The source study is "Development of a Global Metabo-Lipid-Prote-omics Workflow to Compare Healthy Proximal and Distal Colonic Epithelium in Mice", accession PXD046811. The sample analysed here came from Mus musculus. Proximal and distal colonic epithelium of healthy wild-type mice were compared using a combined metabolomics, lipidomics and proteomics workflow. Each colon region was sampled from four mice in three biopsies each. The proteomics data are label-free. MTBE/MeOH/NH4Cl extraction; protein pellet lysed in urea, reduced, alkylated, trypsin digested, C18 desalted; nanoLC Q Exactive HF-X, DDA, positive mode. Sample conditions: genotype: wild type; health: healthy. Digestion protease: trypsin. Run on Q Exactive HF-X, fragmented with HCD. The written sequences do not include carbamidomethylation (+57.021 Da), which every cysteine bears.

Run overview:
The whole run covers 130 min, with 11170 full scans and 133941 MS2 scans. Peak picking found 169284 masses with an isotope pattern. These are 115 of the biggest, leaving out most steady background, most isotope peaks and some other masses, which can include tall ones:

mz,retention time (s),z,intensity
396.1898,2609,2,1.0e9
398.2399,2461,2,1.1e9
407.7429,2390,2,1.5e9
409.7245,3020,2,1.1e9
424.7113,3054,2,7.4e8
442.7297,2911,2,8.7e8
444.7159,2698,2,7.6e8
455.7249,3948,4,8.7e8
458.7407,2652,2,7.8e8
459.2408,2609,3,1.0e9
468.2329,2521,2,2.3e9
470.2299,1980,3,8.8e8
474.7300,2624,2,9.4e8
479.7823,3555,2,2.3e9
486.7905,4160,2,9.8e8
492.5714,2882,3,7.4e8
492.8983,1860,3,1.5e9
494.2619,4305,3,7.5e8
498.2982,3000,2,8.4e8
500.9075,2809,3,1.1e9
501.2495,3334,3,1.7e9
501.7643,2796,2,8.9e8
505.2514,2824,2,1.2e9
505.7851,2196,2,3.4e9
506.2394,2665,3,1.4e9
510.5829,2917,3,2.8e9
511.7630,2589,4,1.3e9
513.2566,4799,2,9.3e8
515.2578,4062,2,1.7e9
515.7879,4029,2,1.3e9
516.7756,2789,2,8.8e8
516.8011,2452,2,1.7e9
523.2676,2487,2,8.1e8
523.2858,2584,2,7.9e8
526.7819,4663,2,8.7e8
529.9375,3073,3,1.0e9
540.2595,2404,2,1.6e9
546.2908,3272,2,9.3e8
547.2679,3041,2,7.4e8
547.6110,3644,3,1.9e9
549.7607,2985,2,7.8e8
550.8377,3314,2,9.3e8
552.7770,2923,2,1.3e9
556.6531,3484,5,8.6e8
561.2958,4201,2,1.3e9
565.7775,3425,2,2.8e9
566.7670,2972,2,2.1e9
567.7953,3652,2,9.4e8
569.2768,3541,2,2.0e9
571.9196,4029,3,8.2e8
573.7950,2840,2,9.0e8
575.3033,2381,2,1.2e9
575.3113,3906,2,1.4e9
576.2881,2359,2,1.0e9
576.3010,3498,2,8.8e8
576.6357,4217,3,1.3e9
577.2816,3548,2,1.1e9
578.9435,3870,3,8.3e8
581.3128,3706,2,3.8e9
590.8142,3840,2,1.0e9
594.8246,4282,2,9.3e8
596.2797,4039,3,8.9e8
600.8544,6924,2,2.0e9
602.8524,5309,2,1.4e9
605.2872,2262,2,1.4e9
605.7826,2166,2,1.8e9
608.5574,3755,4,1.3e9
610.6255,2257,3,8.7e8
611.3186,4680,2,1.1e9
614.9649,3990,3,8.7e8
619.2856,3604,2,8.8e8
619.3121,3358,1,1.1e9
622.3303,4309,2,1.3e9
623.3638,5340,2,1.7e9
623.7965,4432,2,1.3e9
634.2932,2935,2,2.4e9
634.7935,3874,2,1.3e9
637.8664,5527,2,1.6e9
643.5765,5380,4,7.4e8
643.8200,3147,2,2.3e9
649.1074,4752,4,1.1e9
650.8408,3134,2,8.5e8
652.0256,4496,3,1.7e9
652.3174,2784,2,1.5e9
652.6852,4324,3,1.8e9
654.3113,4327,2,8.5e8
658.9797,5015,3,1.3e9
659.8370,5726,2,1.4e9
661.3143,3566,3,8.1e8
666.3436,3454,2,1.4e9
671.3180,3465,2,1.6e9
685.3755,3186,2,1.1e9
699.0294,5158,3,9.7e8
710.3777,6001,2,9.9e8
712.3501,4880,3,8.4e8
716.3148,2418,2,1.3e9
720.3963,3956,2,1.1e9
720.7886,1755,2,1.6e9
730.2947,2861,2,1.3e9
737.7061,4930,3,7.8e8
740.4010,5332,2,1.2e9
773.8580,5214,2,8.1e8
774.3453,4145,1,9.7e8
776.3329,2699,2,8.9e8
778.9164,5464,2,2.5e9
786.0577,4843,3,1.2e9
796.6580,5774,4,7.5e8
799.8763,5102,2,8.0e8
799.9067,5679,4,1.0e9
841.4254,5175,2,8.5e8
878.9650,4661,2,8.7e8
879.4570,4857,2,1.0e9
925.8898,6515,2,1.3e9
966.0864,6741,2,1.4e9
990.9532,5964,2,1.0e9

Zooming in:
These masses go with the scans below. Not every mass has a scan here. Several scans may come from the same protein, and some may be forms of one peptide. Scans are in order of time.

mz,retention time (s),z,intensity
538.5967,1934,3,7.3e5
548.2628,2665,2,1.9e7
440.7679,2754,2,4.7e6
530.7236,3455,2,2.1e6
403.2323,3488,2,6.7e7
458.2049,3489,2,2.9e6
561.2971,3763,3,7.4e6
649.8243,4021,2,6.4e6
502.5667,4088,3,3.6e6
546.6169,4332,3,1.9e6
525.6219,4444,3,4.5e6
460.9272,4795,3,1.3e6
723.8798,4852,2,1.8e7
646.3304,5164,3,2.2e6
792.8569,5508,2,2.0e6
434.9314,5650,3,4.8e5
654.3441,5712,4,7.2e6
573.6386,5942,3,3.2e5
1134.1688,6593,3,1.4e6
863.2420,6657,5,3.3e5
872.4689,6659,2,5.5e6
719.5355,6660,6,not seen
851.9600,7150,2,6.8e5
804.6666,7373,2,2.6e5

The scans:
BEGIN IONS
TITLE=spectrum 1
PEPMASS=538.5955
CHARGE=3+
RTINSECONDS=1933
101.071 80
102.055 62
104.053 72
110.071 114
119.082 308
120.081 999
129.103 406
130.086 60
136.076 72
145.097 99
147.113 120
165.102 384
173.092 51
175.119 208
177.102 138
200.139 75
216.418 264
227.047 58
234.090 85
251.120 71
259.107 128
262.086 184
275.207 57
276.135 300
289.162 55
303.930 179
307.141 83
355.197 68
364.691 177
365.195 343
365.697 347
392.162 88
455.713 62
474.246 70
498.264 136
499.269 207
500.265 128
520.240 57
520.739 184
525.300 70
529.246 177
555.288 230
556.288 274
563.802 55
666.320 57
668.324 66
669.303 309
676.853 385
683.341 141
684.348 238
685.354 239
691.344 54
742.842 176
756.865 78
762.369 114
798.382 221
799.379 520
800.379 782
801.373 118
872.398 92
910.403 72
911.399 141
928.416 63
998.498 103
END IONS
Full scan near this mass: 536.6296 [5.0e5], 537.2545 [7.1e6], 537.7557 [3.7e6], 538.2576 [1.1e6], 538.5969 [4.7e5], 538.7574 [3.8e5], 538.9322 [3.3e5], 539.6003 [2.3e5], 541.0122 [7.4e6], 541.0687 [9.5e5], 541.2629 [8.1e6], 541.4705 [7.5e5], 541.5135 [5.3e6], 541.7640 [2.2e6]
Potential peptides:
#1 TCPEKHVAVEGVCK: fairly high, 90%
Peak assignments: imm E = 102.055; imm H = 110.071; y1-H2O+ = 129.103; y1-NH3+ = 130.086; y1+ = 147.113; a2+ = 234.090; b2+ = 262.086; y2+ = 307.141; y10-NH3++ = 555.288; y10++ = 563.802; y12++ = 676.853; y6+ = 691.344; y13++ = 756.865; y7+ = 762.369; y9+ = 998.498

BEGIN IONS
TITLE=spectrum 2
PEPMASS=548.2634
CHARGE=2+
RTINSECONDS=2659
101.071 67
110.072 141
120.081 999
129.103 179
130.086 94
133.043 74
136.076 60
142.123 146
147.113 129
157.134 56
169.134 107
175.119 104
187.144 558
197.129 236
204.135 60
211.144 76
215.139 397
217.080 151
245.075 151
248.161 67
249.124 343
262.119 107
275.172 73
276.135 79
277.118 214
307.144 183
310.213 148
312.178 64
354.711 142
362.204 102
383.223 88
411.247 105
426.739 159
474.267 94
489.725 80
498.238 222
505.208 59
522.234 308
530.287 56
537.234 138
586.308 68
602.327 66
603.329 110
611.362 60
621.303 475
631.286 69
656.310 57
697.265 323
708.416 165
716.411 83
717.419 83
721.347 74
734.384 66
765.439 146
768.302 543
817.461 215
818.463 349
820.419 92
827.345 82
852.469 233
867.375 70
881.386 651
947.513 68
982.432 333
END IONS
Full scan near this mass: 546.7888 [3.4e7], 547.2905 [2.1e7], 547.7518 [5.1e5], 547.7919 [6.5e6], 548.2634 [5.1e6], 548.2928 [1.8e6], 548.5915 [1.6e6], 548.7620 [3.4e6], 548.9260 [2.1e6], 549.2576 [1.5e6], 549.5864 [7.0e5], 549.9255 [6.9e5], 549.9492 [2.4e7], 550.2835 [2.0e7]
Potential peptides: not identified

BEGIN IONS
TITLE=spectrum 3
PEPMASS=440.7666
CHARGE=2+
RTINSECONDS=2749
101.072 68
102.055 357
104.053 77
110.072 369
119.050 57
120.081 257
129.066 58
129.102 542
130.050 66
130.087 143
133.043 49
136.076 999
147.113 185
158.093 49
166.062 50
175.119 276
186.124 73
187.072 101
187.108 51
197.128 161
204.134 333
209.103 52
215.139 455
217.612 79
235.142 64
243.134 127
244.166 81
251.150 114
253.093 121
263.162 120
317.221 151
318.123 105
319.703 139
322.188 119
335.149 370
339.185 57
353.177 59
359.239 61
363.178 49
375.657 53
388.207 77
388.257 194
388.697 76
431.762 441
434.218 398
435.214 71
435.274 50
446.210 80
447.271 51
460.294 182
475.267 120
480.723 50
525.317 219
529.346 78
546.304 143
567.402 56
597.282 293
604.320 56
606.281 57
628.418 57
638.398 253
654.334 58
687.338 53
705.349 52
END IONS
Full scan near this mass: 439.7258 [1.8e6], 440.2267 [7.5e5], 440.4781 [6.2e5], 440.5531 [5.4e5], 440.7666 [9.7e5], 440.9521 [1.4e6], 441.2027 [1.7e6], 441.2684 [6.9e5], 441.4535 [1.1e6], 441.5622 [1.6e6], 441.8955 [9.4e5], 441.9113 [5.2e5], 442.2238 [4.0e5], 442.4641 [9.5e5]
Potential peptides:
#1 EILHAIGK: high, 99%
Peak assignments: a1+ = 102.055; imm H = 110.072; y1-H2O+ = 129.102; y1-NH3+ = 130.087; y1+ = 147.113; y2-H2O+ = 186.124; y2-NH3+ = 187.108; y2+ = 204.134; a2+ = 215.139; b2+ = 243.134; y5++ = 263.162; y3+ = 317.221; y6++ = 319.703; int(LHA) = 322.188; y4+ = 388.257; p-H2O++ = 431.762; int(ILHA) = 435.274; b4-H2O+ = 475.267; y5+ = 525.317; b5-H2O+ = 546.304; y6+ = 638.398
Looks chimeric with: LHHMSVADSGEYVCR (4+, m/z 440.95): y1+ = 175.119; b2+ = 251.150; y2+ = 335.149; b3+ = 388.207; y3+ = 434.218; y4+ = 597.282; b5+ = 606.281; b6+ = 705.349

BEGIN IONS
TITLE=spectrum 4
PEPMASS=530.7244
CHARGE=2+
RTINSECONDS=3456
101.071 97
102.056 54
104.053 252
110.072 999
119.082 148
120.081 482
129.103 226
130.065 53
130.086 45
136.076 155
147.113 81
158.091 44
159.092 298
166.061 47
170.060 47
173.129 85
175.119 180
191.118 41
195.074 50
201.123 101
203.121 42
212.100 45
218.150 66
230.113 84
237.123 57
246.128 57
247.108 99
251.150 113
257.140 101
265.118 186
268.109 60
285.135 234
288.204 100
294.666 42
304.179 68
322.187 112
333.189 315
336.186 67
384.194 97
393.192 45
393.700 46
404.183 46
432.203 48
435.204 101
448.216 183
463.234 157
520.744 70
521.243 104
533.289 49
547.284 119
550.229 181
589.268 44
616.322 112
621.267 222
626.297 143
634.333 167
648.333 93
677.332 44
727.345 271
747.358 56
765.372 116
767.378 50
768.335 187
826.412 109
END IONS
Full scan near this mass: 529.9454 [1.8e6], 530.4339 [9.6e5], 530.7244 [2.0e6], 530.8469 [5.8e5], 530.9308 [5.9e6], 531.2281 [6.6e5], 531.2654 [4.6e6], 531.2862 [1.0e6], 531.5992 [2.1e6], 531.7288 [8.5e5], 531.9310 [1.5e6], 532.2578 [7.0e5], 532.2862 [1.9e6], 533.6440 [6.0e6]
Potential peptides:
#1 EYFADMER: high, 99%
Peak assignments: a1+ = 102.056; imm M = 104.053; imm F = 120.081; imm Y = 136.076; y1-NH3+ = 158.091; y1+ = 175.119; a2+ = 265.118; y3+ = 435.204; y4+ = 550.229; y5+ = 621.267; y6+ = 768.335
Looks chimeric with: HLAPGGTMVTYGGMAK (3+, m/z 530.93): y1+ = 147.113; y2+ = 218.150; b2+ = 251.150; b3+ = 322.187; y5+ = 463.234; y6+ = 626.297; b7+ = 634.333; y7+ = 727.345; b8+ = 765.372; y8+ = 826.412

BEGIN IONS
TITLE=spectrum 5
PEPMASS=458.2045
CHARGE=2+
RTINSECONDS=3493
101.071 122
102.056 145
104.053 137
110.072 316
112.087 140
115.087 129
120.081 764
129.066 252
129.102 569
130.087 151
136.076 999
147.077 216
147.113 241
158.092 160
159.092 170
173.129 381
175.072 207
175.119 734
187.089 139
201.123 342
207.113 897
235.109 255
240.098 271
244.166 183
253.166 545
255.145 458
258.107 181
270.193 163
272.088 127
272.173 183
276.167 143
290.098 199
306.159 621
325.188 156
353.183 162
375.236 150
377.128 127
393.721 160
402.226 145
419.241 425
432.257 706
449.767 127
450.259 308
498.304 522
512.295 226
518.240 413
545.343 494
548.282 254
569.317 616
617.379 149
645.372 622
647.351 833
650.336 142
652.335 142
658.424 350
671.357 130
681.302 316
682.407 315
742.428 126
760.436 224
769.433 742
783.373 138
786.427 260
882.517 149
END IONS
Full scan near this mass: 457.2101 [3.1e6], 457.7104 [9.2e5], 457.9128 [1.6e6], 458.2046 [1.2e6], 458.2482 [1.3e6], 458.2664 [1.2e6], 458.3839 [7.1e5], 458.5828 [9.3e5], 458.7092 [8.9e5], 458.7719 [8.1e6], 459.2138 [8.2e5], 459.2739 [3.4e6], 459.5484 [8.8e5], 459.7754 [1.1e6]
Potential peptides:
#1 SFYPDMR: fairly high, 95%
Peak assignments: imm M = 104.053; imm R-NH3 = 112.087; imm F = 120.081; imm Y = 136.076; y1-NH3+ = 158.092; y1+ = 175.119; a2+ = 207.113; b2+ = 235.109; y2+ = 306.159; y4+ = 518.240; y5+ = 681.302
Looks chimeric with: ISSSDLSLGHVTR (3+, m/z 457.91): b2+ = 201.123; y2+ = 276.167; y3+ = 375.236; y4+ = 512.295; y5+ = 569.317; y7+ = 769.433; y8+ = 882.517

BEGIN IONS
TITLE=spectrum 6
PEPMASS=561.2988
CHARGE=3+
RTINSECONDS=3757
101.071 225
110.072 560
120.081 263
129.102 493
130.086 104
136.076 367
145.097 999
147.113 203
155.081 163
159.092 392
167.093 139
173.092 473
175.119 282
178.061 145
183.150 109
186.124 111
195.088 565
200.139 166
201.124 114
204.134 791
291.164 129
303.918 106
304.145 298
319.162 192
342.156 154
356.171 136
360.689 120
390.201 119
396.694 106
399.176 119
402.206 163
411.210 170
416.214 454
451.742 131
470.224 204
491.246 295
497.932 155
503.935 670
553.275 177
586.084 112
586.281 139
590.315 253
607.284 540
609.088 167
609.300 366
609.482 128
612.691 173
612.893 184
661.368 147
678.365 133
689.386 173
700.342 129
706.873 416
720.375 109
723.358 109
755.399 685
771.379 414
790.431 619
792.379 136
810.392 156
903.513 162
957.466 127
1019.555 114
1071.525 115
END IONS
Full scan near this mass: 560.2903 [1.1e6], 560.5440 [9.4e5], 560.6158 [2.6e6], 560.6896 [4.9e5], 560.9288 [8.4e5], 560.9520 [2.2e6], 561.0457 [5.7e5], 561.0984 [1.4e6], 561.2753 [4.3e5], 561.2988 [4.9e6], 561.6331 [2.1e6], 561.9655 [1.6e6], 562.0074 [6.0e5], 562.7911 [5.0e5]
Potential peptides:
#1 TAPGSLDHITVVTADGK: high, 99%
Peak assignments: imm H = 110.072; y1-H2O+ = 129.102; y1-NH3+ = 130.086; a2+ = 145.097; y1+ = 147.113; b2-H2O+ = 155.081; b2+ = 173.092; y2-H2O+ = 186.124; y2+ = 204.134; y3+ = 319.162; y4+ = 390.201; int(PGSLD) = 470.224; y5+ = 491.246; y15+++ = 503.935; y6+ = 590.315; int(PGSLDH) = 607.284; y13++ = 678.365; y7+ = 689.386; y14++ = 706.873; y15++ = 755.399; y8+ = 790.431; y9+ = 903.513
Looks chimeric with: GHFGPINSVAFHPDGK (3+, m/z 560.62): b2+ = 195.088; b3+ = 342.156; b4+ = 399.176; y4+ = 416.214; y5+ = 553.275; y6+ = 700.342; b7+ = 723.358; y7+ = 771.379; b8+ = 810.392; y10+ = 1071.525

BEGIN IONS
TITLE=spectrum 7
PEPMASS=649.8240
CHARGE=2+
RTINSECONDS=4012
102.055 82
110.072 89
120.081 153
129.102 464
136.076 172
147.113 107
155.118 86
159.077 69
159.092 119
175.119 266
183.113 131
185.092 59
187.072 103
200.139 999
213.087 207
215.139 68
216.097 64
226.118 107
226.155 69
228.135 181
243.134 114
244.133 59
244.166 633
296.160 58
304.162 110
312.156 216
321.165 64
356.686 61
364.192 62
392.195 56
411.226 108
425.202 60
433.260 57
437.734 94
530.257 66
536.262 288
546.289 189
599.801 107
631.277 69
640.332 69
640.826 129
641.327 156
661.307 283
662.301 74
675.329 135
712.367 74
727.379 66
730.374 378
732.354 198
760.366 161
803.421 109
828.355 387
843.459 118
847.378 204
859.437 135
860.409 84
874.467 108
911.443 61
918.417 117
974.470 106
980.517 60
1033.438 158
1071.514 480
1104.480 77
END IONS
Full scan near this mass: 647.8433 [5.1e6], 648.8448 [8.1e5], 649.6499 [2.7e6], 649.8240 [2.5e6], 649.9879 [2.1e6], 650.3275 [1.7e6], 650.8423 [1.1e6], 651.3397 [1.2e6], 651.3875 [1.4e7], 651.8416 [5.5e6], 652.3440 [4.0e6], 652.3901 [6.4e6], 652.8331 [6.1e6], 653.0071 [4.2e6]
Potential peptides:
#1 NLPDVVMNGDPK: high, 99%
Peak assignments: y1-H2O+ = 129.102; y1+ = 147.113; a2+ = 200.139; y2-H2O+ = 226.155; b2+ = 228.135; y2+ = 244.166; int(PDV) = 312.156; int(PDVV) = 411.226; y5+ = 530.257; y10++ = 536.262; p-H2O++ = 640.826; p-H2O++ iso1 = 641.327; y6+ = 661.307; y7+ = 760.366; y8+ = 859.437; y9+ = 974.470; y10+ = 1071.514

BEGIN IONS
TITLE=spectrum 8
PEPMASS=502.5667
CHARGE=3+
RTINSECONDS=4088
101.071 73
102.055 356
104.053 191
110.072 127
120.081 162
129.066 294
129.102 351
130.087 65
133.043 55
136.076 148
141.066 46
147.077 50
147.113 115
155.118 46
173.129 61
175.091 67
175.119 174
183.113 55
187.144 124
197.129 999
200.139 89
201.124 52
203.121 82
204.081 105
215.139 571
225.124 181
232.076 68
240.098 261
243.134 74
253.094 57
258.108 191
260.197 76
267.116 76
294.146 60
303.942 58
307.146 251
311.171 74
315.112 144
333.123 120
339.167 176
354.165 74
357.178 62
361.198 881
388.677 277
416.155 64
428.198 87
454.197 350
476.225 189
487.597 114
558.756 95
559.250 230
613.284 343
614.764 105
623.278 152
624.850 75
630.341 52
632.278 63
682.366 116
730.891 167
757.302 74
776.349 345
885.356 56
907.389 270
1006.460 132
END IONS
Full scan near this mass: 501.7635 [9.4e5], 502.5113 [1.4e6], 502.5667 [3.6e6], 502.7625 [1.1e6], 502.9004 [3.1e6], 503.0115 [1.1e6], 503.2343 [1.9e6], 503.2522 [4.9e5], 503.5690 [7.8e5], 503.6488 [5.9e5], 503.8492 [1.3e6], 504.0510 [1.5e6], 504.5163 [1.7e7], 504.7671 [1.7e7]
Potential peptides:
#1 EIEQVMYHDWR: high, 99%
Peak assignments: imm Q = 101.071; a1+ = 102.055; imm M = 104.053; imm H = 110.072; imm Y = 136.076; y1+ = 175.119; a2+ = 215.139; b2-H2O+ = 225.124; int(EQ-H2O) = 240.098; b2+ = 243.134; int(HD) = 253.094; int(EQ) = 258.108; y4++ = 307.146; int(EQV-H2O) = 339.167; b3-H2O+ = 354.165; int(EQV) = 357.178; y2+ = 361.198; y5++ = 388.677; int(YHD) = 416.155; y6++ = 454.197; y3+ = 476.225; y8-H2O++ = 558.756; y8-NH3++ = 559.250; y4+ = 613.284; y9-H2O++ = 623.278; y9++ = 632.278; y5+ = 776.349; y6+ = 907.389; y7+ = 1006.460

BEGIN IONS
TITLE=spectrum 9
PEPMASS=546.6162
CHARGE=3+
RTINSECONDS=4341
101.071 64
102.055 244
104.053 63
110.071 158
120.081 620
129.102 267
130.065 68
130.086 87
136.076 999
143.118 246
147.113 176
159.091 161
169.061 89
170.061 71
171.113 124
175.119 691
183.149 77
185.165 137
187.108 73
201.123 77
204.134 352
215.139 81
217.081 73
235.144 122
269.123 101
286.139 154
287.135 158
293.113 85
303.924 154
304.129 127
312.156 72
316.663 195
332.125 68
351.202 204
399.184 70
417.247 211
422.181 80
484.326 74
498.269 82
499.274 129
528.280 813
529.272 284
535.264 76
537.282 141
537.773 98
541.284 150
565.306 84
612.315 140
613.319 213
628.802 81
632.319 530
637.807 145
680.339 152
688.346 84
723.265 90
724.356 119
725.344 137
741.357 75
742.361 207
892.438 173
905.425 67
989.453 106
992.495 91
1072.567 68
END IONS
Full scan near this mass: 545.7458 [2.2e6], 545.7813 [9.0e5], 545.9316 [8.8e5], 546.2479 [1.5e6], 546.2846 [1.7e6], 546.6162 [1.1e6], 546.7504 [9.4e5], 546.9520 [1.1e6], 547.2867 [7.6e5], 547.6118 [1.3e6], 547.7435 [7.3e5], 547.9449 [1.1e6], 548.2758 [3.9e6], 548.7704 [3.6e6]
Potential peptides:
#1 GLQEHPMVLPICSR as its M+1 isotope: high, 99%
Peak assignments: imm Q = 101.071; imm E = 102.055; imm M = 104.053; imm H = 110.071; a2+ = 143.118; b2+ = 171.113; y1+ = 175.119; y5++ = 316.663; y3+ = 422.181; y4+ = 535.264; y5+ = 632.319; b12++ = 688.346; b8+ = 892.438; y9+ = 1072.567

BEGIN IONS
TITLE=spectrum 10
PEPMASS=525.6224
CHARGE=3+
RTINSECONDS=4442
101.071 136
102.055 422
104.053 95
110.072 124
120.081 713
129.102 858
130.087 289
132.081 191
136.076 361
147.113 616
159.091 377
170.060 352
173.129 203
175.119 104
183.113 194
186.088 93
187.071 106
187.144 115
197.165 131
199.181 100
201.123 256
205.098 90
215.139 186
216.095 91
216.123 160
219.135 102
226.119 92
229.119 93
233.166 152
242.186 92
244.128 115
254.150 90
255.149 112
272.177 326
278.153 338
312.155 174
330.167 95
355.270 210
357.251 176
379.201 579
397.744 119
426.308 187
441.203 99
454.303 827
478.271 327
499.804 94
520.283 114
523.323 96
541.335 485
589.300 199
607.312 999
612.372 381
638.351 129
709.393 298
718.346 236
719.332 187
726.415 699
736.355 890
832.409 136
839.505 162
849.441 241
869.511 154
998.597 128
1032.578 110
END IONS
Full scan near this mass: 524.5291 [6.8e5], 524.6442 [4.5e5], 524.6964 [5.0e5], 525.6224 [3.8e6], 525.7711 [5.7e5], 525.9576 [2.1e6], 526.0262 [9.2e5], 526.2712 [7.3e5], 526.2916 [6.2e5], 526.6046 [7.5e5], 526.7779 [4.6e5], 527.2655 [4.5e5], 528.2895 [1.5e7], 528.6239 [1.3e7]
Potential peptides:
#1 KLLADANLEEVTMK: high, 99%
Peak assignments: imm E = 102.055; imm M = 104.053; y1-H2O+ = 129.102; y1-NH3+ = 130.087; y1+ = 147.113; int(VT-CO) = 173.129; int(VT-H2O) = 183.113; int(AN) = 186.088; int(AD) = 187.071; int(VT) = 201.123; int(EV) = 229.119; b2+ = 242.186; y2+ = 278.153; int(EVT-H2O) = 312.155; int(EVT) = 330.167; b3+ = 355.270; y3+ = 379.201; b4+ = 426.308; y4+ = 478.271; b5-H2O+ = 523.323; b5+ = 541.335; y5-H2O+ = 589.300; y5+ = 607.312; b6+ = 612.372; b7-NH3+ = 709.393; y6-H2O+ = 718.346; y6-NH3+ = 719.332; b7+ = 726.415; y6+ = 736.355; y7-NH3+ = 832.409; b8+ = 839.505; y7+ = 849.441

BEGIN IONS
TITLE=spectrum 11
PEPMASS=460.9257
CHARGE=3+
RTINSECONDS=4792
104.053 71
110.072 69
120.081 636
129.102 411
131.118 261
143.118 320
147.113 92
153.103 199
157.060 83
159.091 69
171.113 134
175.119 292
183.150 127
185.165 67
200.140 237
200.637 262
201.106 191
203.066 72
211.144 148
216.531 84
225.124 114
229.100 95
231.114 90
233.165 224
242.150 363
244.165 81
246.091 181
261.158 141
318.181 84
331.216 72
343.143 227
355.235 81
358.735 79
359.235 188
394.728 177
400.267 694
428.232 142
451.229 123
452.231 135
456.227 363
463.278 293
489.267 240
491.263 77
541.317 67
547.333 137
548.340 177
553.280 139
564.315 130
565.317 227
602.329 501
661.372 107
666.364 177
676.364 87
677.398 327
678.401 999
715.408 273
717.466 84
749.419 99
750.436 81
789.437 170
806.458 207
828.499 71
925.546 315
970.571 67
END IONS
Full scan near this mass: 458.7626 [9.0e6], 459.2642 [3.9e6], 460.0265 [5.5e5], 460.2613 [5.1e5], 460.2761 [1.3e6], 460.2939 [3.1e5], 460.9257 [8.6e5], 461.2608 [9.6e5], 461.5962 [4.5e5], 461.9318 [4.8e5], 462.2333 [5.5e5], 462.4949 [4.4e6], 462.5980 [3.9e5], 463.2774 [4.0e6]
Potential peptides:
#1 PMNIPLISDPKR: high, 99%
Peak assignments: imm M = 104.053; y1+ = 175.119; y3++ = 200.637; a2+ = 201.106; b2+ = 229.100; b3+ = 343.143; y3+ = 400.267; a4+ = 428.232; b4+ = 456.227; y8++ = 463.278; b5+ = 553.280; y5+ = 602.329; b6+ = 666.364; y6+ = 715.408; y7+ = 828.499; y8+ = 925.546

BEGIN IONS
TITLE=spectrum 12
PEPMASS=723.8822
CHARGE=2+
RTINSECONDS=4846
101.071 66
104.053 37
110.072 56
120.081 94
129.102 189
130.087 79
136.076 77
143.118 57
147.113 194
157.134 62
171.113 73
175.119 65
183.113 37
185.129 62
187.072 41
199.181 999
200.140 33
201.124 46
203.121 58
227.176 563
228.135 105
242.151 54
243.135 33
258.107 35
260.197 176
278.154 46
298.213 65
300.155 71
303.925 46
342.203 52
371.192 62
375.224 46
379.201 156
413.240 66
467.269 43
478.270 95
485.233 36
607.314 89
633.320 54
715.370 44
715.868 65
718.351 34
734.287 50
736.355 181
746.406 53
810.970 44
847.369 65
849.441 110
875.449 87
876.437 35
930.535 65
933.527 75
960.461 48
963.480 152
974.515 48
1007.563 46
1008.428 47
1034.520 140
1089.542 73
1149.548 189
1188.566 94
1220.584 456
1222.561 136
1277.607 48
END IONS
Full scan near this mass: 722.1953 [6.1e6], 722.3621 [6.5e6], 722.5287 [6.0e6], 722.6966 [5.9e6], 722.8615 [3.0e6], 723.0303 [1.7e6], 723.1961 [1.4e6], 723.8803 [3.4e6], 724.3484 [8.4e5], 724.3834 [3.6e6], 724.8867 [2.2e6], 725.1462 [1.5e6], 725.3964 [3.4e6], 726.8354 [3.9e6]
Compared with scan 10, this peptide measures about 128.10 Da lighter. The peaks in common include that scan's y1+, y2+, y3+, y4+, y5+, y6+ and y7+. Shifted by that mass: that scan's b3+ to 227.176 (b2+ here), b4+ to 298.213 (b3+ here), b5+ to 413.240 (b4+ here).
Potential peptides:
#1 LLADANLEEVTMK: high, 99%
Peak assignments: imm M = 104.053; y1-H2O+ = 129.102; y1-NH3+ = 130.087; y1+ = 147.113; int(LA-CO) = 157.134; int(VT-H2O) = 183.113; int(LA) = 185.129; int(AD) = 187.072; a2+ = 199.181; int(NL-CO) = 200.140; int(VT) = 201.124; b2+ = 227.176; int(NL) = 228.135; int(LE) = 243.135; int(ADA) = 258.107; y2+ = 278.154; b3+ = 298.213; int(LAD) = 300.155; int(LADA) = 371.192; y3+ = 379.201; b4+ = 413.240; y4+ = 478.270; y5+ = 607.314; p-NH3++ = 715.370; p-NH3++ iso1 = 715.868; y6-H2O+ = 718.351; y6+ = 736.355; y7+ = 849.441; y8+ = 963.480; y9+ = 1034.520; y10+ = 1149.548; y11+ = 1220.584

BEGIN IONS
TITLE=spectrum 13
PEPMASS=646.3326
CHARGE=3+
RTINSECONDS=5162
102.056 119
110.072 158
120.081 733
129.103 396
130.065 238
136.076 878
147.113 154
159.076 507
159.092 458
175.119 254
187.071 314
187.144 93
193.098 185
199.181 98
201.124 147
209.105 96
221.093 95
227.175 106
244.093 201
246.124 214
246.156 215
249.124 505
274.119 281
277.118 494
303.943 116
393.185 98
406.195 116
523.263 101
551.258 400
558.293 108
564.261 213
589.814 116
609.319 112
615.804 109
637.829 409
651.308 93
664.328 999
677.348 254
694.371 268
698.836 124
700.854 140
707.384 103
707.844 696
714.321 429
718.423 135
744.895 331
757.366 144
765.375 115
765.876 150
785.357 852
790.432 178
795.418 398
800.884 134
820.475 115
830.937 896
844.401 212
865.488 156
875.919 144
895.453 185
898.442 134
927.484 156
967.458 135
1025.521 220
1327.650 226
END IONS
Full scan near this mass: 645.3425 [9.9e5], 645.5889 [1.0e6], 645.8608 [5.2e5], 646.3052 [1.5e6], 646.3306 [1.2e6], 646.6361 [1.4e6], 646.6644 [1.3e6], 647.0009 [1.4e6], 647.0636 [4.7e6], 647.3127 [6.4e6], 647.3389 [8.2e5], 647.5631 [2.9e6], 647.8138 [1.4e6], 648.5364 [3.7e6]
Potential peptides:
#1 FEATTLGPALREEFEAR: high, 99%
Peak assignments: imm E = 102.056; imm F = 120.081; y1+ = 175.119; y2+ = 246.156; a2+ = 249.124; b2+ = 277.118; y10++ = 609.319; y11++ = 637.829; y5+ = 651.308; y12++ = 694.371; y13++ = 744.895; y14++ = 795.418; y15++ = 830.937; y16++ = 895.453
Looks chimeric with: AHDGGIYAISWSPDSTHLLSASGDK (4+, m/z 647.06): y1+ = 147.113; b2+ = 209.105; y4+ = 406.195; b6+ = 551.258; y6+ = 564.261; y7+ = 677.348; b7+ = 714.321; b8+ = 785.357; y8+ = 790.432; b9+ = 898.442; y9+ = 927.484; y13+ = 1327.650

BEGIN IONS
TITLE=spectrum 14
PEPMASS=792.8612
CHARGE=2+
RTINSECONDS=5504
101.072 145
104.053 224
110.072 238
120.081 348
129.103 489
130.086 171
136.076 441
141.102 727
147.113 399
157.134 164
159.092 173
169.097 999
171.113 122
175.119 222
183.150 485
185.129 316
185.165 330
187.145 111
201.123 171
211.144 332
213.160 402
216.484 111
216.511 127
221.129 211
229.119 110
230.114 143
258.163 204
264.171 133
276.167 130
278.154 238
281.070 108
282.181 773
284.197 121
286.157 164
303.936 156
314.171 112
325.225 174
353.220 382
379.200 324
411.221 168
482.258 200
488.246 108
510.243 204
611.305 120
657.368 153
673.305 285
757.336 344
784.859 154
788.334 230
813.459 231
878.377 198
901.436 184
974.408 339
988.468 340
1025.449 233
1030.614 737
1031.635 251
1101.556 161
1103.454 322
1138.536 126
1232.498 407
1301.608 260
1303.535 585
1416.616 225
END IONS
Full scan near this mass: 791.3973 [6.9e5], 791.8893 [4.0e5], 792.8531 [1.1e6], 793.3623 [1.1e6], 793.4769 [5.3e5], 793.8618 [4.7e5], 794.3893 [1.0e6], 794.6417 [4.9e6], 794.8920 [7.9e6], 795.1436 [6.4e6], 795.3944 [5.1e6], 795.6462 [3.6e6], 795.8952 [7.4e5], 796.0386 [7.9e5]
Potential peptides:
#1 APLAEEWDYMTMK: high, 99%
Peak assignments: imm M = 104.053; y1-H2O+ = 129.103; y1-NH3+ = 130.086; imm Y = 136.076; a2+ = 141.102; y1+ = 147.113; int(LA-CO) = 157.134; imm W = 159.092; b2+ = 169.097; int(PL-CO) = 183.150; int(LA) = 185.129; int(PL) = 211.144; b3-H2O+ = 264.171; y2+ = 278.154; b3+ = 282.181; int(LAE) = 314.171; a4+ = 325.225; b4+ = 353.220; y3+ = 379.200; int(PLAE) = 411.221; b5+ = 482.258; y4+ = 510.243; b6+ = 611.305; y5+ = 673.305; y12++ = 757.336; y6+ = 788.334; y7+ = 974.408; y8+ = 1103.454; y9+ = 1232.498; y10+ = 1303.535; y11+ = 1416.616

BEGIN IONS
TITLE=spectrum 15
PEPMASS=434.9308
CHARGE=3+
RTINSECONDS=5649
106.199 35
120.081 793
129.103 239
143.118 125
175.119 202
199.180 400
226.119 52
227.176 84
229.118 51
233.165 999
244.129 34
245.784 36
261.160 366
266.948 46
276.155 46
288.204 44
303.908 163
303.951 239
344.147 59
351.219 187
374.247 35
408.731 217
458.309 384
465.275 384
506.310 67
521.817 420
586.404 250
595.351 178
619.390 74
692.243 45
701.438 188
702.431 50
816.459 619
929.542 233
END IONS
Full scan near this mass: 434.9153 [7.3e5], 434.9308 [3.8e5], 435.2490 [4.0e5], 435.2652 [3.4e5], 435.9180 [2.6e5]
Potential peptides:
#1 LFIIDDKGILR: high, 99%
Peak assignments: imm F = 120.081; y1+ = 175.119; int(II-CO) = 199.180; int(II) = 227.176; int(ID) = 229.118; a2+ = 233.165; int(DK) = 244.129; b2+ = 261.160; y2+ = 288.204; int(IDD) = 344.147; y6++ = 351.219; b3+ = 374.247; y7++ = 408.731; y4+ = 458.309; y8++ = 465.275; y9++ = 521.817; y5+ = 586.404; y10++ = 595.351; y6+ = 701.438; y7+ = 816.459; y8+ = 929.542

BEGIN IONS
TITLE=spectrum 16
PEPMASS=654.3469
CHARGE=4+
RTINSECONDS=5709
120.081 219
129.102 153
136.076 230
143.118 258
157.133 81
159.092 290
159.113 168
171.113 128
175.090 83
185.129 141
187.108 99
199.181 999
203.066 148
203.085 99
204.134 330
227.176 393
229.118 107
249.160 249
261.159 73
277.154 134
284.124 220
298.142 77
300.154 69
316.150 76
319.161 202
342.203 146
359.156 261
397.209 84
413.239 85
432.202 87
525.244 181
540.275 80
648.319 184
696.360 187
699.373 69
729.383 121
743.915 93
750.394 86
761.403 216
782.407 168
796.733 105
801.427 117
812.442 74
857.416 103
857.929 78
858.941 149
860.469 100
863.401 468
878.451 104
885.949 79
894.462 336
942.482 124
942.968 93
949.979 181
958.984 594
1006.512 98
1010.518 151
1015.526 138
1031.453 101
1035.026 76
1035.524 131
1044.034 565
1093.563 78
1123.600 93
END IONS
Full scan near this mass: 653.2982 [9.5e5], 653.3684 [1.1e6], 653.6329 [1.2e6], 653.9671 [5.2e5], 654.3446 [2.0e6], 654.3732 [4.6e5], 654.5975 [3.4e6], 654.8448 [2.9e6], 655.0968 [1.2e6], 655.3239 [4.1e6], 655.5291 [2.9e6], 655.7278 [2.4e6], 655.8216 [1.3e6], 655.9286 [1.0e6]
Potential peptides:
#1 ILDSVGIEADDDRLNKVISELN[+0.9840]GK: high, 98%
Peak assignments: y1-H2O+ = 129.102; int(GI-CO) = 143.118; int(GI) = 171.113; y2-NH3+ = 187.108; a2+ = 199.181; int(DS) = 203.066; y2+ = 204.134; b2+ = 227.176; int(LD) = 229.118; int(GIE) = 300.154; y6-NH3++ = 316.150; y3+ = 319.161; b3+ = 342.203; int(DSVG) = 359.156; y6+ = 648.319; y19+++ = 696.360; y20+++ = 729.383; y13++ = 743.915; y7+ = 761.403; y22+++ = 796.733; y14++ = 801.427; y15++ = 858.941; y8+ = 860.469; y16-NH3++ = 885.949; y16++ = 894.462; y17-H2O++ = 949.979; y17++ = 958.984; y18-H2O++ = 1006.512; y18++ = 1015.526; y19-H2O++ = 1035.026; y19-NH3++ = 1035.524; y19++ = 1044.034; y20++ = 1093.563

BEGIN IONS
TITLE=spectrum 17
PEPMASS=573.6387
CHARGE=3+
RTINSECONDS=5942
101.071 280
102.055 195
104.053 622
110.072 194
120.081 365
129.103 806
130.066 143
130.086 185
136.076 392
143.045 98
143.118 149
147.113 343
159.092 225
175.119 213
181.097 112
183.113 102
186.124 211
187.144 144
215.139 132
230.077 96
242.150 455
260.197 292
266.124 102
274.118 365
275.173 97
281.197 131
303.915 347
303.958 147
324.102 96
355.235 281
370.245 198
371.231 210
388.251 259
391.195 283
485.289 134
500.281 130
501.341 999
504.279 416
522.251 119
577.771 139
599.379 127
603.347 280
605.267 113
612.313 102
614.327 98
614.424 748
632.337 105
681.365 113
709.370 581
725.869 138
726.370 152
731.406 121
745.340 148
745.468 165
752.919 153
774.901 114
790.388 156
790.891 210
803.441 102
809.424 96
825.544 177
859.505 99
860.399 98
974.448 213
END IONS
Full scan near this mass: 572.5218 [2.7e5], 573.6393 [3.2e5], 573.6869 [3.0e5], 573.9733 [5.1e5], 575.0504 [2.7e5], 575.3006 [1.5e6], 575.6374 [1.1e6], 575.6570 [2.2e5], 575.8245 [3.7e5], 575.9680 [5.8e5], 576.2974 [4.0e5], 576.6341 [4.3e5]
Potential peptides:
#1 GKLWEMDNMLIQIK: high, 99%
Peak assignments: imm Q = 101.071; imm E = 102.055; imm M = 104.053; y1-H2O+ = 129.103; y1-NH3+ = 130.086; y1+ = 147.113; imm W = 159.092; b2+ = 186.124; y2+ = 260.197; b3-H2O+ = 281.197; int(LIQ) = 355.235; y3-H2O+ = 370.245; y3-NH3+ = 371.231; y3+ = 388.251; b4+ = 485.289; y4+ = 501.341; b5+ = 614.327; y5+ = 614.424; y6+ = 745.468; y7+ = 859.505; b7+ = 860.399; b8+ = 974.448

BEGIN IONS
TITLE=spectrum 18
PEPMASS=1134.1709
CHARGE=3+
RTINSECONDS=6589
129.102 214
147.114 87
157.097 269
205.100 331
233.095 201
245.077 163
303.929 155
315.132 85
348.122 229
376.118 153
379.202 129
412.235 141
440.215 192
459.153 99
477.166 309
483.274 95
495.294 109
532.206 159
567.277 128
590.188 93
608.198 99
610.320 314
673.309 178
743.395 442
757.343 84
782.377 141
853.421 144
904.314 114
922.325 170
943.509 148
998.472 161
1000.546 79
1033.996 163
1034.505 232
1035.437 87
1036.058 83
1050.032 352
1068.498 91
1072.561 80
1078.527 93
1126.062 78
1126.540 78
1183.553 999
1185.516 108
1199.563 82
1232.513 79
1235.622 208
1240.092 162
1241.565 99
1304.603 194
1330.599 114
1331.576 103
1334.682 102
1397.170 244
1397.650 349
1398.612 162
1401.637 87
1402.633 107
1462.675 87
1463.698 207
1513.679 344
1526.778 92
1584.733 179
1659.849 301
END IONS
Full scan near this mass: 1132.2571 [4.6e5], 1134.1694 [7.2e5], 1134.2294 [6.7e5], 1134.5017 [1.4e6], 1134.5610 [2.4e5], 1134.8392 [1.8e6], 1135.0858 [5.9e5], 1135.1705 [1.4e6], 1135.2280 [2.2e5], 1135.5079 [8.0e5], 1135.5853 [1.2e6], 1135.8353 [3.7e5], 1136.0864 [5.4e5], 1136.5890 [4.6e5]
Compared with scan 14, this peptide measures about 1815.78 Da heavier. Recurring here: that scan's y1+, y3+, y5+, y9+ and y12++.
Potential peptides:
#1 TMDEMGQEIPSDAPWKAPLAEEWDYMTMK: high, 99%
Peak assignments: y1-H2O+ = 129.102; y1+ = 147.114; a2+ = 205.100; b2+ = 233.095; int(DE) = 245.077; int(GQE) = 315.132; b3+ = 348.122; int(MDE) = 376.118; y3+ = 379.202; int(PWK) = 412.235; b4-H2O+ = 459.153; b4+ = 477.166; int(APWK) = 483.274; b5-H2O+ = 590.188; b5+ = 608.198; y5+ = 673.309; y12++ = 757.343; b8-H2O+ = 904.314; b8+ = 922.325; y16++ = 998.472; y17++ = 1033.996; y17++ iso1 = 1034.505; y20++ = 1183.553; y9+ = 1232.513; y21++ = 1240.092; y22++ = 1304.603; y24++ = 1397.170; y11-H2O+ = 1398.612; y25++ = 1462.675; y12+ = 1513.679; y13+ = 1584.733
Looks chimeric with: LGPGGLDPVEVYESLPEELQK (2+, m/z 1135.08): b6+ = 495.294; b7+ = 610.320; y6+ = 743.395; y8+ = 943.509; y9+ = 1072.561; y10+ = 1235.622; y11+ = 1334.682; b15+ = 1526.778; y14+ = 1659.849

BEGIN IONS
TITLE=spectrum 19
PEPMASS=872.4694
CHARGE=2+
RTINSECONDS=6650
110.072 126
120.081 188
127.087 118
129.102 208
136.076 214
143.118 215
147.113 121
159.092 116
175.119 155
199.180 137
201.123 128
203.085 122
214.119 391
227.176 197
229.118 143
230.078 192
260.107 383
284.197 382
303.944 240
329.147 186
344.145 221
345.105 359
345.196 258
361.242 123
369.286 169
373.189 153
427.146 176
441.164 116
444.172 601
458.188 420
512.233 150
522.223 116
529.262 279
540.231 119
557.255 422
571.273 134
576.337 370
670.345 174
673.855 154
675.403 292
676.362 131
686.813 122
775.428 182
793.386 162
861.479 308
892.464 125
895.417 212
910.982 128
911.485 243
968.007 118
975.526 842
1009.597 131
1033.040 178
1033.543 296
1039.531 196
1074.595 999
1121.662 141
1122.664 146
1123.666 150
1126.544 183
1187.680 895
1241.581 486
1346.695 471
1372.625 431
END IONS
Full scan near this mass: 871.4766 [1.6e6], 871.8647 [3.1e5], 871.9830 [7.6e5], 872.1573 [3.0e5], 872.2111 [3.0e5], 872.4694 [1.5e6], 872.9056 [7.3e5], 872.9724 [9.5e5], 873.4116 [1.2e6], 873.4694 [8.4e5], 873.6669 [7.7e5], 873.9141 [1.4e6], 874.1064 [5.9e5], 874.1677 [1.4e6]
Potential peptides:
#1 VNDDIIVNWVNTTLK: high, 99%
Peak assignments: y1-H2O+ = 129.102; y1+ = 147.113; imm W = 159.092; b2+ = 214.119; b3+ = 329.147; int(DDI) = 344.145; int(NDD) = 345.105; y3+ = 361.242; b4-NH3+ = 427.146; b4+ = 444.172; int(NDDI) = 458.188; a5+ = 529.262; b5-NH3+ = 540.231; b5+ = 557.255; y5+ = 576.337; b6+ = 670.345; y6+ = 675.403; y7+ = 861.479; y8+ = 975.526; y9+ = 1074.595; y10+ = 1187.680

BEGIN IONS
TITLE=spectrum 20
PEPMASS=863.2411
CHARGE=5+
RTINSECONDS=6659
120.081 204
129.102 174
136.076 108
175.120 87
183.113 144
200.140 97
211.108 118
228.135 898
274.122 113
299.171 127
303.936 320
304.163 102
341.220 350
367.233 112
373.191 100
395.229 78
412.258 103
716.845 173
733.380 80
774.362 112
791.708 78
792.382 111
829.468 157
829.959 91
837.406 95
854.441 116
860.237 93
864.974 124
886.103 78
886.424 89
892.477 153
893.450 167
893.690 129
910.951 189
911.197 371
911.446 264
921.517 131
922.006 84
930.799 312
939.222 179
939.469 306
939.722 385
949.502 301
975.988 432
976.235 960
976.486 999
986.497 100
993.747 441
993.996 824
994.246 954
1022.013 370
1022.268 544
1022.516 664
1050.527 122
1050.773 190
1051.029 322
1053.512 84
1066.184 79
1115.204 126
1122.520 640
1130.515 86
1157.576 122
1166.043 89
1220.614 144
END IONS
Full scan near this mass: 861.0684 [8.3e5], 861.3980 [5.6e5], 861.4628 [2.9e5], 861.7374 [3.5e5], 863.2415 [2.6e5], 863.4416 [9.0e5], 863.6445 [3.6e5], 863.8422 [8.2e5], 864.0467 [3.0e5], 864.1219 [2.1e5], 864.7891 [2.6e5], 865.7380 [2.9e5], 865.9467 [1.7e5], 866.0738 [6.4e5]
Potential peptides:
#1 LNLAFIANLFNKYPALHKPENQDIDWGALEGETREER: fairly high, 90%
Peak assignments: imm F = 120.081; imm Y = 136.076; y1+ = 175.120; a2+ = 200.140; b2-NH3+ = 211.108; b2+ = 228.135; int(NLA) = 299.171; y2+ = 304.163; b3+ = 341.220; b4-NH3+ = 395.229; b4+ = 412.258; y12++ = 716.845; y13++ = 774.362; y24+++ = 930.799; y19++ = 1122.520
Looks chimeric with: CIVVEEGKEILVGDVGATITDPFK (3+, m/z 863.78): b2+ = 274.122; b3+ = 373.191; y8+ = 892.477; y9+ = 949.502; y12+ = 1220.614

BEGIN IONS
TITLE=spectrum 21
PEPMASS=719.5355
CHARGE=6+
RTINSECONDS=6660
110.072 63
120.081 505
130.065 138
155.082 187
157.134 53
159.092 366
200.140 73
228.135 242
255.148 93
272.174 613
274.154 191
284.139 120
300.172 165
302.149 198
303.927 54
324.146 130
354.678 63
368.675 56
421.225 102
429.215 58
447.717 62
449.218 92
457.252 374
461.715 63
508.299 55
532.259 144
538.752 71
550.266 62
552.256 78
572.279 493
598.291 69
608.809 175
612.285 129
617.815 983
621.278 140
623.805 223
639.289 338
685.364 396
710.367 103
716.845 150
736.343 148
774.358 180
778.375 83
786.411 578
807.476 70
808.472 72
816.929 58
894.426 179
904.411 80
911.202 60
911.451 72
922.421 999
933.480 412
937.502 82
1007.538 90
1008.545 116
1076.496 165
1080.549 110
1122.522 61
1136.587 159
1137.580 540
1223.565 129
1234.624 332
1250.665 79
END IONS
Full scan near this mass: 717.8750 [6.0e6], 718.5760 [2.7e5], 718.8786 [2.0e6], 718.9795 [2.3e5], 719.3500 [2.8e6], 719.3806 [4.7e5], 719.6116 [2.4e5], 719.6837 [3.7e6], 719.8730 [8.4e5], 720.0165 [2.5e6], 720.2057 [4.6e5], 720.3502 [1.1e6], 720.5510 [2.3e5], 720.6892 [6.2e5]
Same neutral mass as scan 20, in a different charge state and at about the same time. Recurring here: that scan's b2+, y12++, y13++ and y19++.
Potential peptides:
#1 LNLAFIANLFNKYPALHKPENQDIDWGALEGETREER: low, 60%
Peak assignments: imm H = 110.072; imm F = 120.081; imm W = 159.092; a2+ = 200.140; b2+ = 228.135; y4-NH3+ = 572.279; y11++ = 623.805; y12++ = 716.845; y13++ = 774.358; y19++ = 1122.522

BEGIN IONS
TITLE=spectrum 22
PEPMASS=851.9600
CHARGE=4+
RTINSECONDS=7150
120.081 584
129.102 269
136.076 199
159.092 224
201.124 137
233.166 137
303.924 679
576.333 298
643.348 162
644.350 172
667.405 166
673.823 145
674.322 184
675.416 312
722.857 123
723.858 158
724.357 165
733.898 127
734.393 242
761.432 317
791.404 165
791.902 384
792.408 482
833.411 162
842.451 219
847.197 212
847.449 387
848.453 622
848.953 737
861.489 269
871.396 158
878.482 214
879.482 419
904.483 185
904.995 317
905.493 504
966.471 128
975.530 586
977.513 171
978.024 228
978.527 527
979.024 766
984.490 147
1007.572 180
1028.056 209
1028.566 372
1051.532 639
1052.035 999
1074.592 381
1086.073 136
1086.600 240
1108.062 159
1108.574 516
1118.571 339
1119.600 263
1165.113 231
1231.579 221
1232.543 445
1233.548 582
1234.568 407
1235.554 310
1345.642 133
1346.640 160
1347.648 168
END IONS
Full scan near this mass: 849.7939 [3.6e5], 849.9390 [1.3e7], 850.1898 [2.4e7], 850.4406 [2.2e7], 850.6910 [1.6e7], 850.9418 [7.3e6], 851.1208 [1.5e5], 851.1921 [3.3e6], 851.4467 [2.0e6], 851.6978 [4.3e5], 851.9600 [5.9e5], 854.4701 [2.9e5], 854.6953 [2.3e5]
Potential peptides:
#1 RYTLNILEDIGGGQKVNDDIIVNWVNTTLK as its M+3 isotope: fairly high, 85%
Peak assignments: y1-H2O+ = 129.102; imm Y = 136.076; imm W = 159.092; y5+ = 576.333; y6+ = 675.416; b6+ = 761.432; y7+ = 861.489; b16++ = 879.482; y8+ = 975.530; b19++ = 1051.532; b19++ iso1 = 1052.035; y9+ = 1074.592; y20++ = 1086.073; b20++ = 1108.062; b9+ = 1118.571

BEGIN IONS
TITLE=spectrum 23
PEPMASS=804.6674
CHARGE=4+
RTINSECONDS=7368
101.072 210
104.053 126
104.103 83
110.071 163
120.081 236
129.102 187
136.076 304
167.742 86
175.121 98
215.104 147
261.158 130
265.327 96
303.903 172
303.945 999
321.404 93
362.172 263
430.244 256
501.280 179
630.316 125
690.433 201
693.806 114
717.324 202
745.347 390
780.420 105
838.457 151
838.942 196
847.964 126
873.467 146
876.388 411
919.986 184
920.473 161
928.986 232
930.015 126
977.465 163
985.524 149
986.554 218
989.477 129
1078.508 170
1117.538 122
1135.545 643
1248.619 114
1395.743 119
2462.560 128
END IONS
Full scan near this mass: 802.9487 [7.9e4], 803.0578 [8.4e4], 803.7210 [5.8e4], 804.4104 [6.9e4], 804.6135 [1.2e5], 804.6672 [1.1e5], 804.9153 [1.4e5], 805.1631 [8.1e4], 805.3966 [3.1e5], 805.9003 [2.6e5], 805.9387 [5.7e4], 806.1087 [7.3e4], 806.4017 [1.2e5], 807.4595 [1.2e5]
Potential peptides:
#1 ISSLHLELSKLDQAASYLQQLMDEAPSAR as its M+1 isotope: fairly high, 90%
Peak assignments: imm Q = 101.072; imm M = 104.053; imm H = 110.071; imm Y = 136.076; y1+ = 175.121; y4+ = 430.244; y5+ = 501.280; y6+ = 630.316; y7+ = 745.347; b7+ = 780.420; b16-H2O++ = 838.457; b16-NH3++ = 838.942; y8+ = 876.388; b17-H2O++ = 919.986; b17-NH3++ = 920.473; b17++ = 928.986; b18++ = 985.524; y9+ = 989.477; y10+ = 1117.538

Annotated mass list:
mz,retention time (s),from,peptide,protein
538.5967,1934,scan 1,TCPEKHVAVEGVCK,Pcsk5
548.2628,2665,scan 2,no label,-
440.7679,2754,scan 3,EILHAIGK,Maob
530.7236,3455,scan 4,EYFADMER,Top2b
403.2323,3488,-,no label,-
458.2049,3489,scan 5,SFYPDMR,Pcsk5
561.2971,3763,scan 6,TAPGSLDHITVVTADGK,Mrrf
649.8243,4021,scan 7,NLPDVVMNGDPK,Nfs1
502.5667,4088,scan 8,EIEQVMYHDWR,Mrps34
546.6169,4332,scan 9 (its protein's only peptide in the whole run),GLQEHPMVLPICSR as its M+1 isotope,Vars2 (rests on one peptide)
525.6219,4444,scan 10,KLLADANLEEVTMK,Dek
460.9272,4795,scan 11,PMNIPLISDPKR,Prdx1
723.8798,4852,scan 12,LLADANLEEVTMK,Dek
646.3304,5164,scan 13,FEATTLGPALREEFEAR,Iqgap2
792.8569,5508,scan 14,APLAEEWDYMTMK,Maob
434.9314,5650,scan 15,LFIIDDKGILR,Prdx1
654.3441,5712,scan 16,ILDSVGIEADDDRLNKVISELN[+0.9840]GK,Rplp2
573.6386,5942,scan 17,GKLWEMDNMLIQIK,Mrfap1
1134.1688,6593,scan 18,TMDEMGQEIPSDAPWKAPLAEEWDYMTMK,Maob
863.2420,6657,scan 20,LNLAFIANLFNKYPALHKPENQDIDWGALEGETREER,Lcp1
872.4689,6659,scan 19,VNDDIIVNWVNTTLK,Lcp1
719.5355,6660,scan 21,LNLAFIANLFNKYPALHKPENQDIDWGALEGETREER (uncertain),"Lcp1, if the peptide is right"
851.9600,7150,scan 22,RYTLNILEDIGGGQKVNDDIIVNWVNTTLK as its M+3 isotope,Lcp1
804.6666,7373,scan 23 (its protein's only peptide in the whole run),ISSLHLELSKLDQAASYLQQLMDEAPSAR as its M+1 isotope,Vars2 (rests on one peptide)

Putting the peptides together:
- Scans 1 and 5: 2 peptides of Proprotein convertase subtilisin/kexin type 5 (Pcsk5, Q04592). These scans cover residues 1338-1351 and 1387-1393 of its 1877 residues.
- Scans 3, 14 and 18: 3 peptides of Amine oxidase [flavin-containing] B (Maob, Q8BW75). These scans cover residues 121-149 and 449-456 of its 520 residues.
- Scans 9 and 23: 2 peptides of Valine--tRNA ligase, mitochondrial (Vars2, Q3U2A8). These scans cover residues 454-467 and 1030-1058 of its 1060 residues.
- Scans 10 and 12: 2 peptides of Protein DEK (Dek, Q7TNV0). These scans cover residues 336-349 of its 380 residues.
- Scans 11 and 15: 2 peptides of Peroxiredoxin-1 (Prdx1, P35700). These scans cover residues 99-110 and 130-140 of its 199 residues.
- Scans 19, 20 and 22: 3 peptides of Plastin-2 (Lcp1, Q61233). These scans cover residues 362-398 and 501-530 of its 627 residues. Scan 21 may belong here too.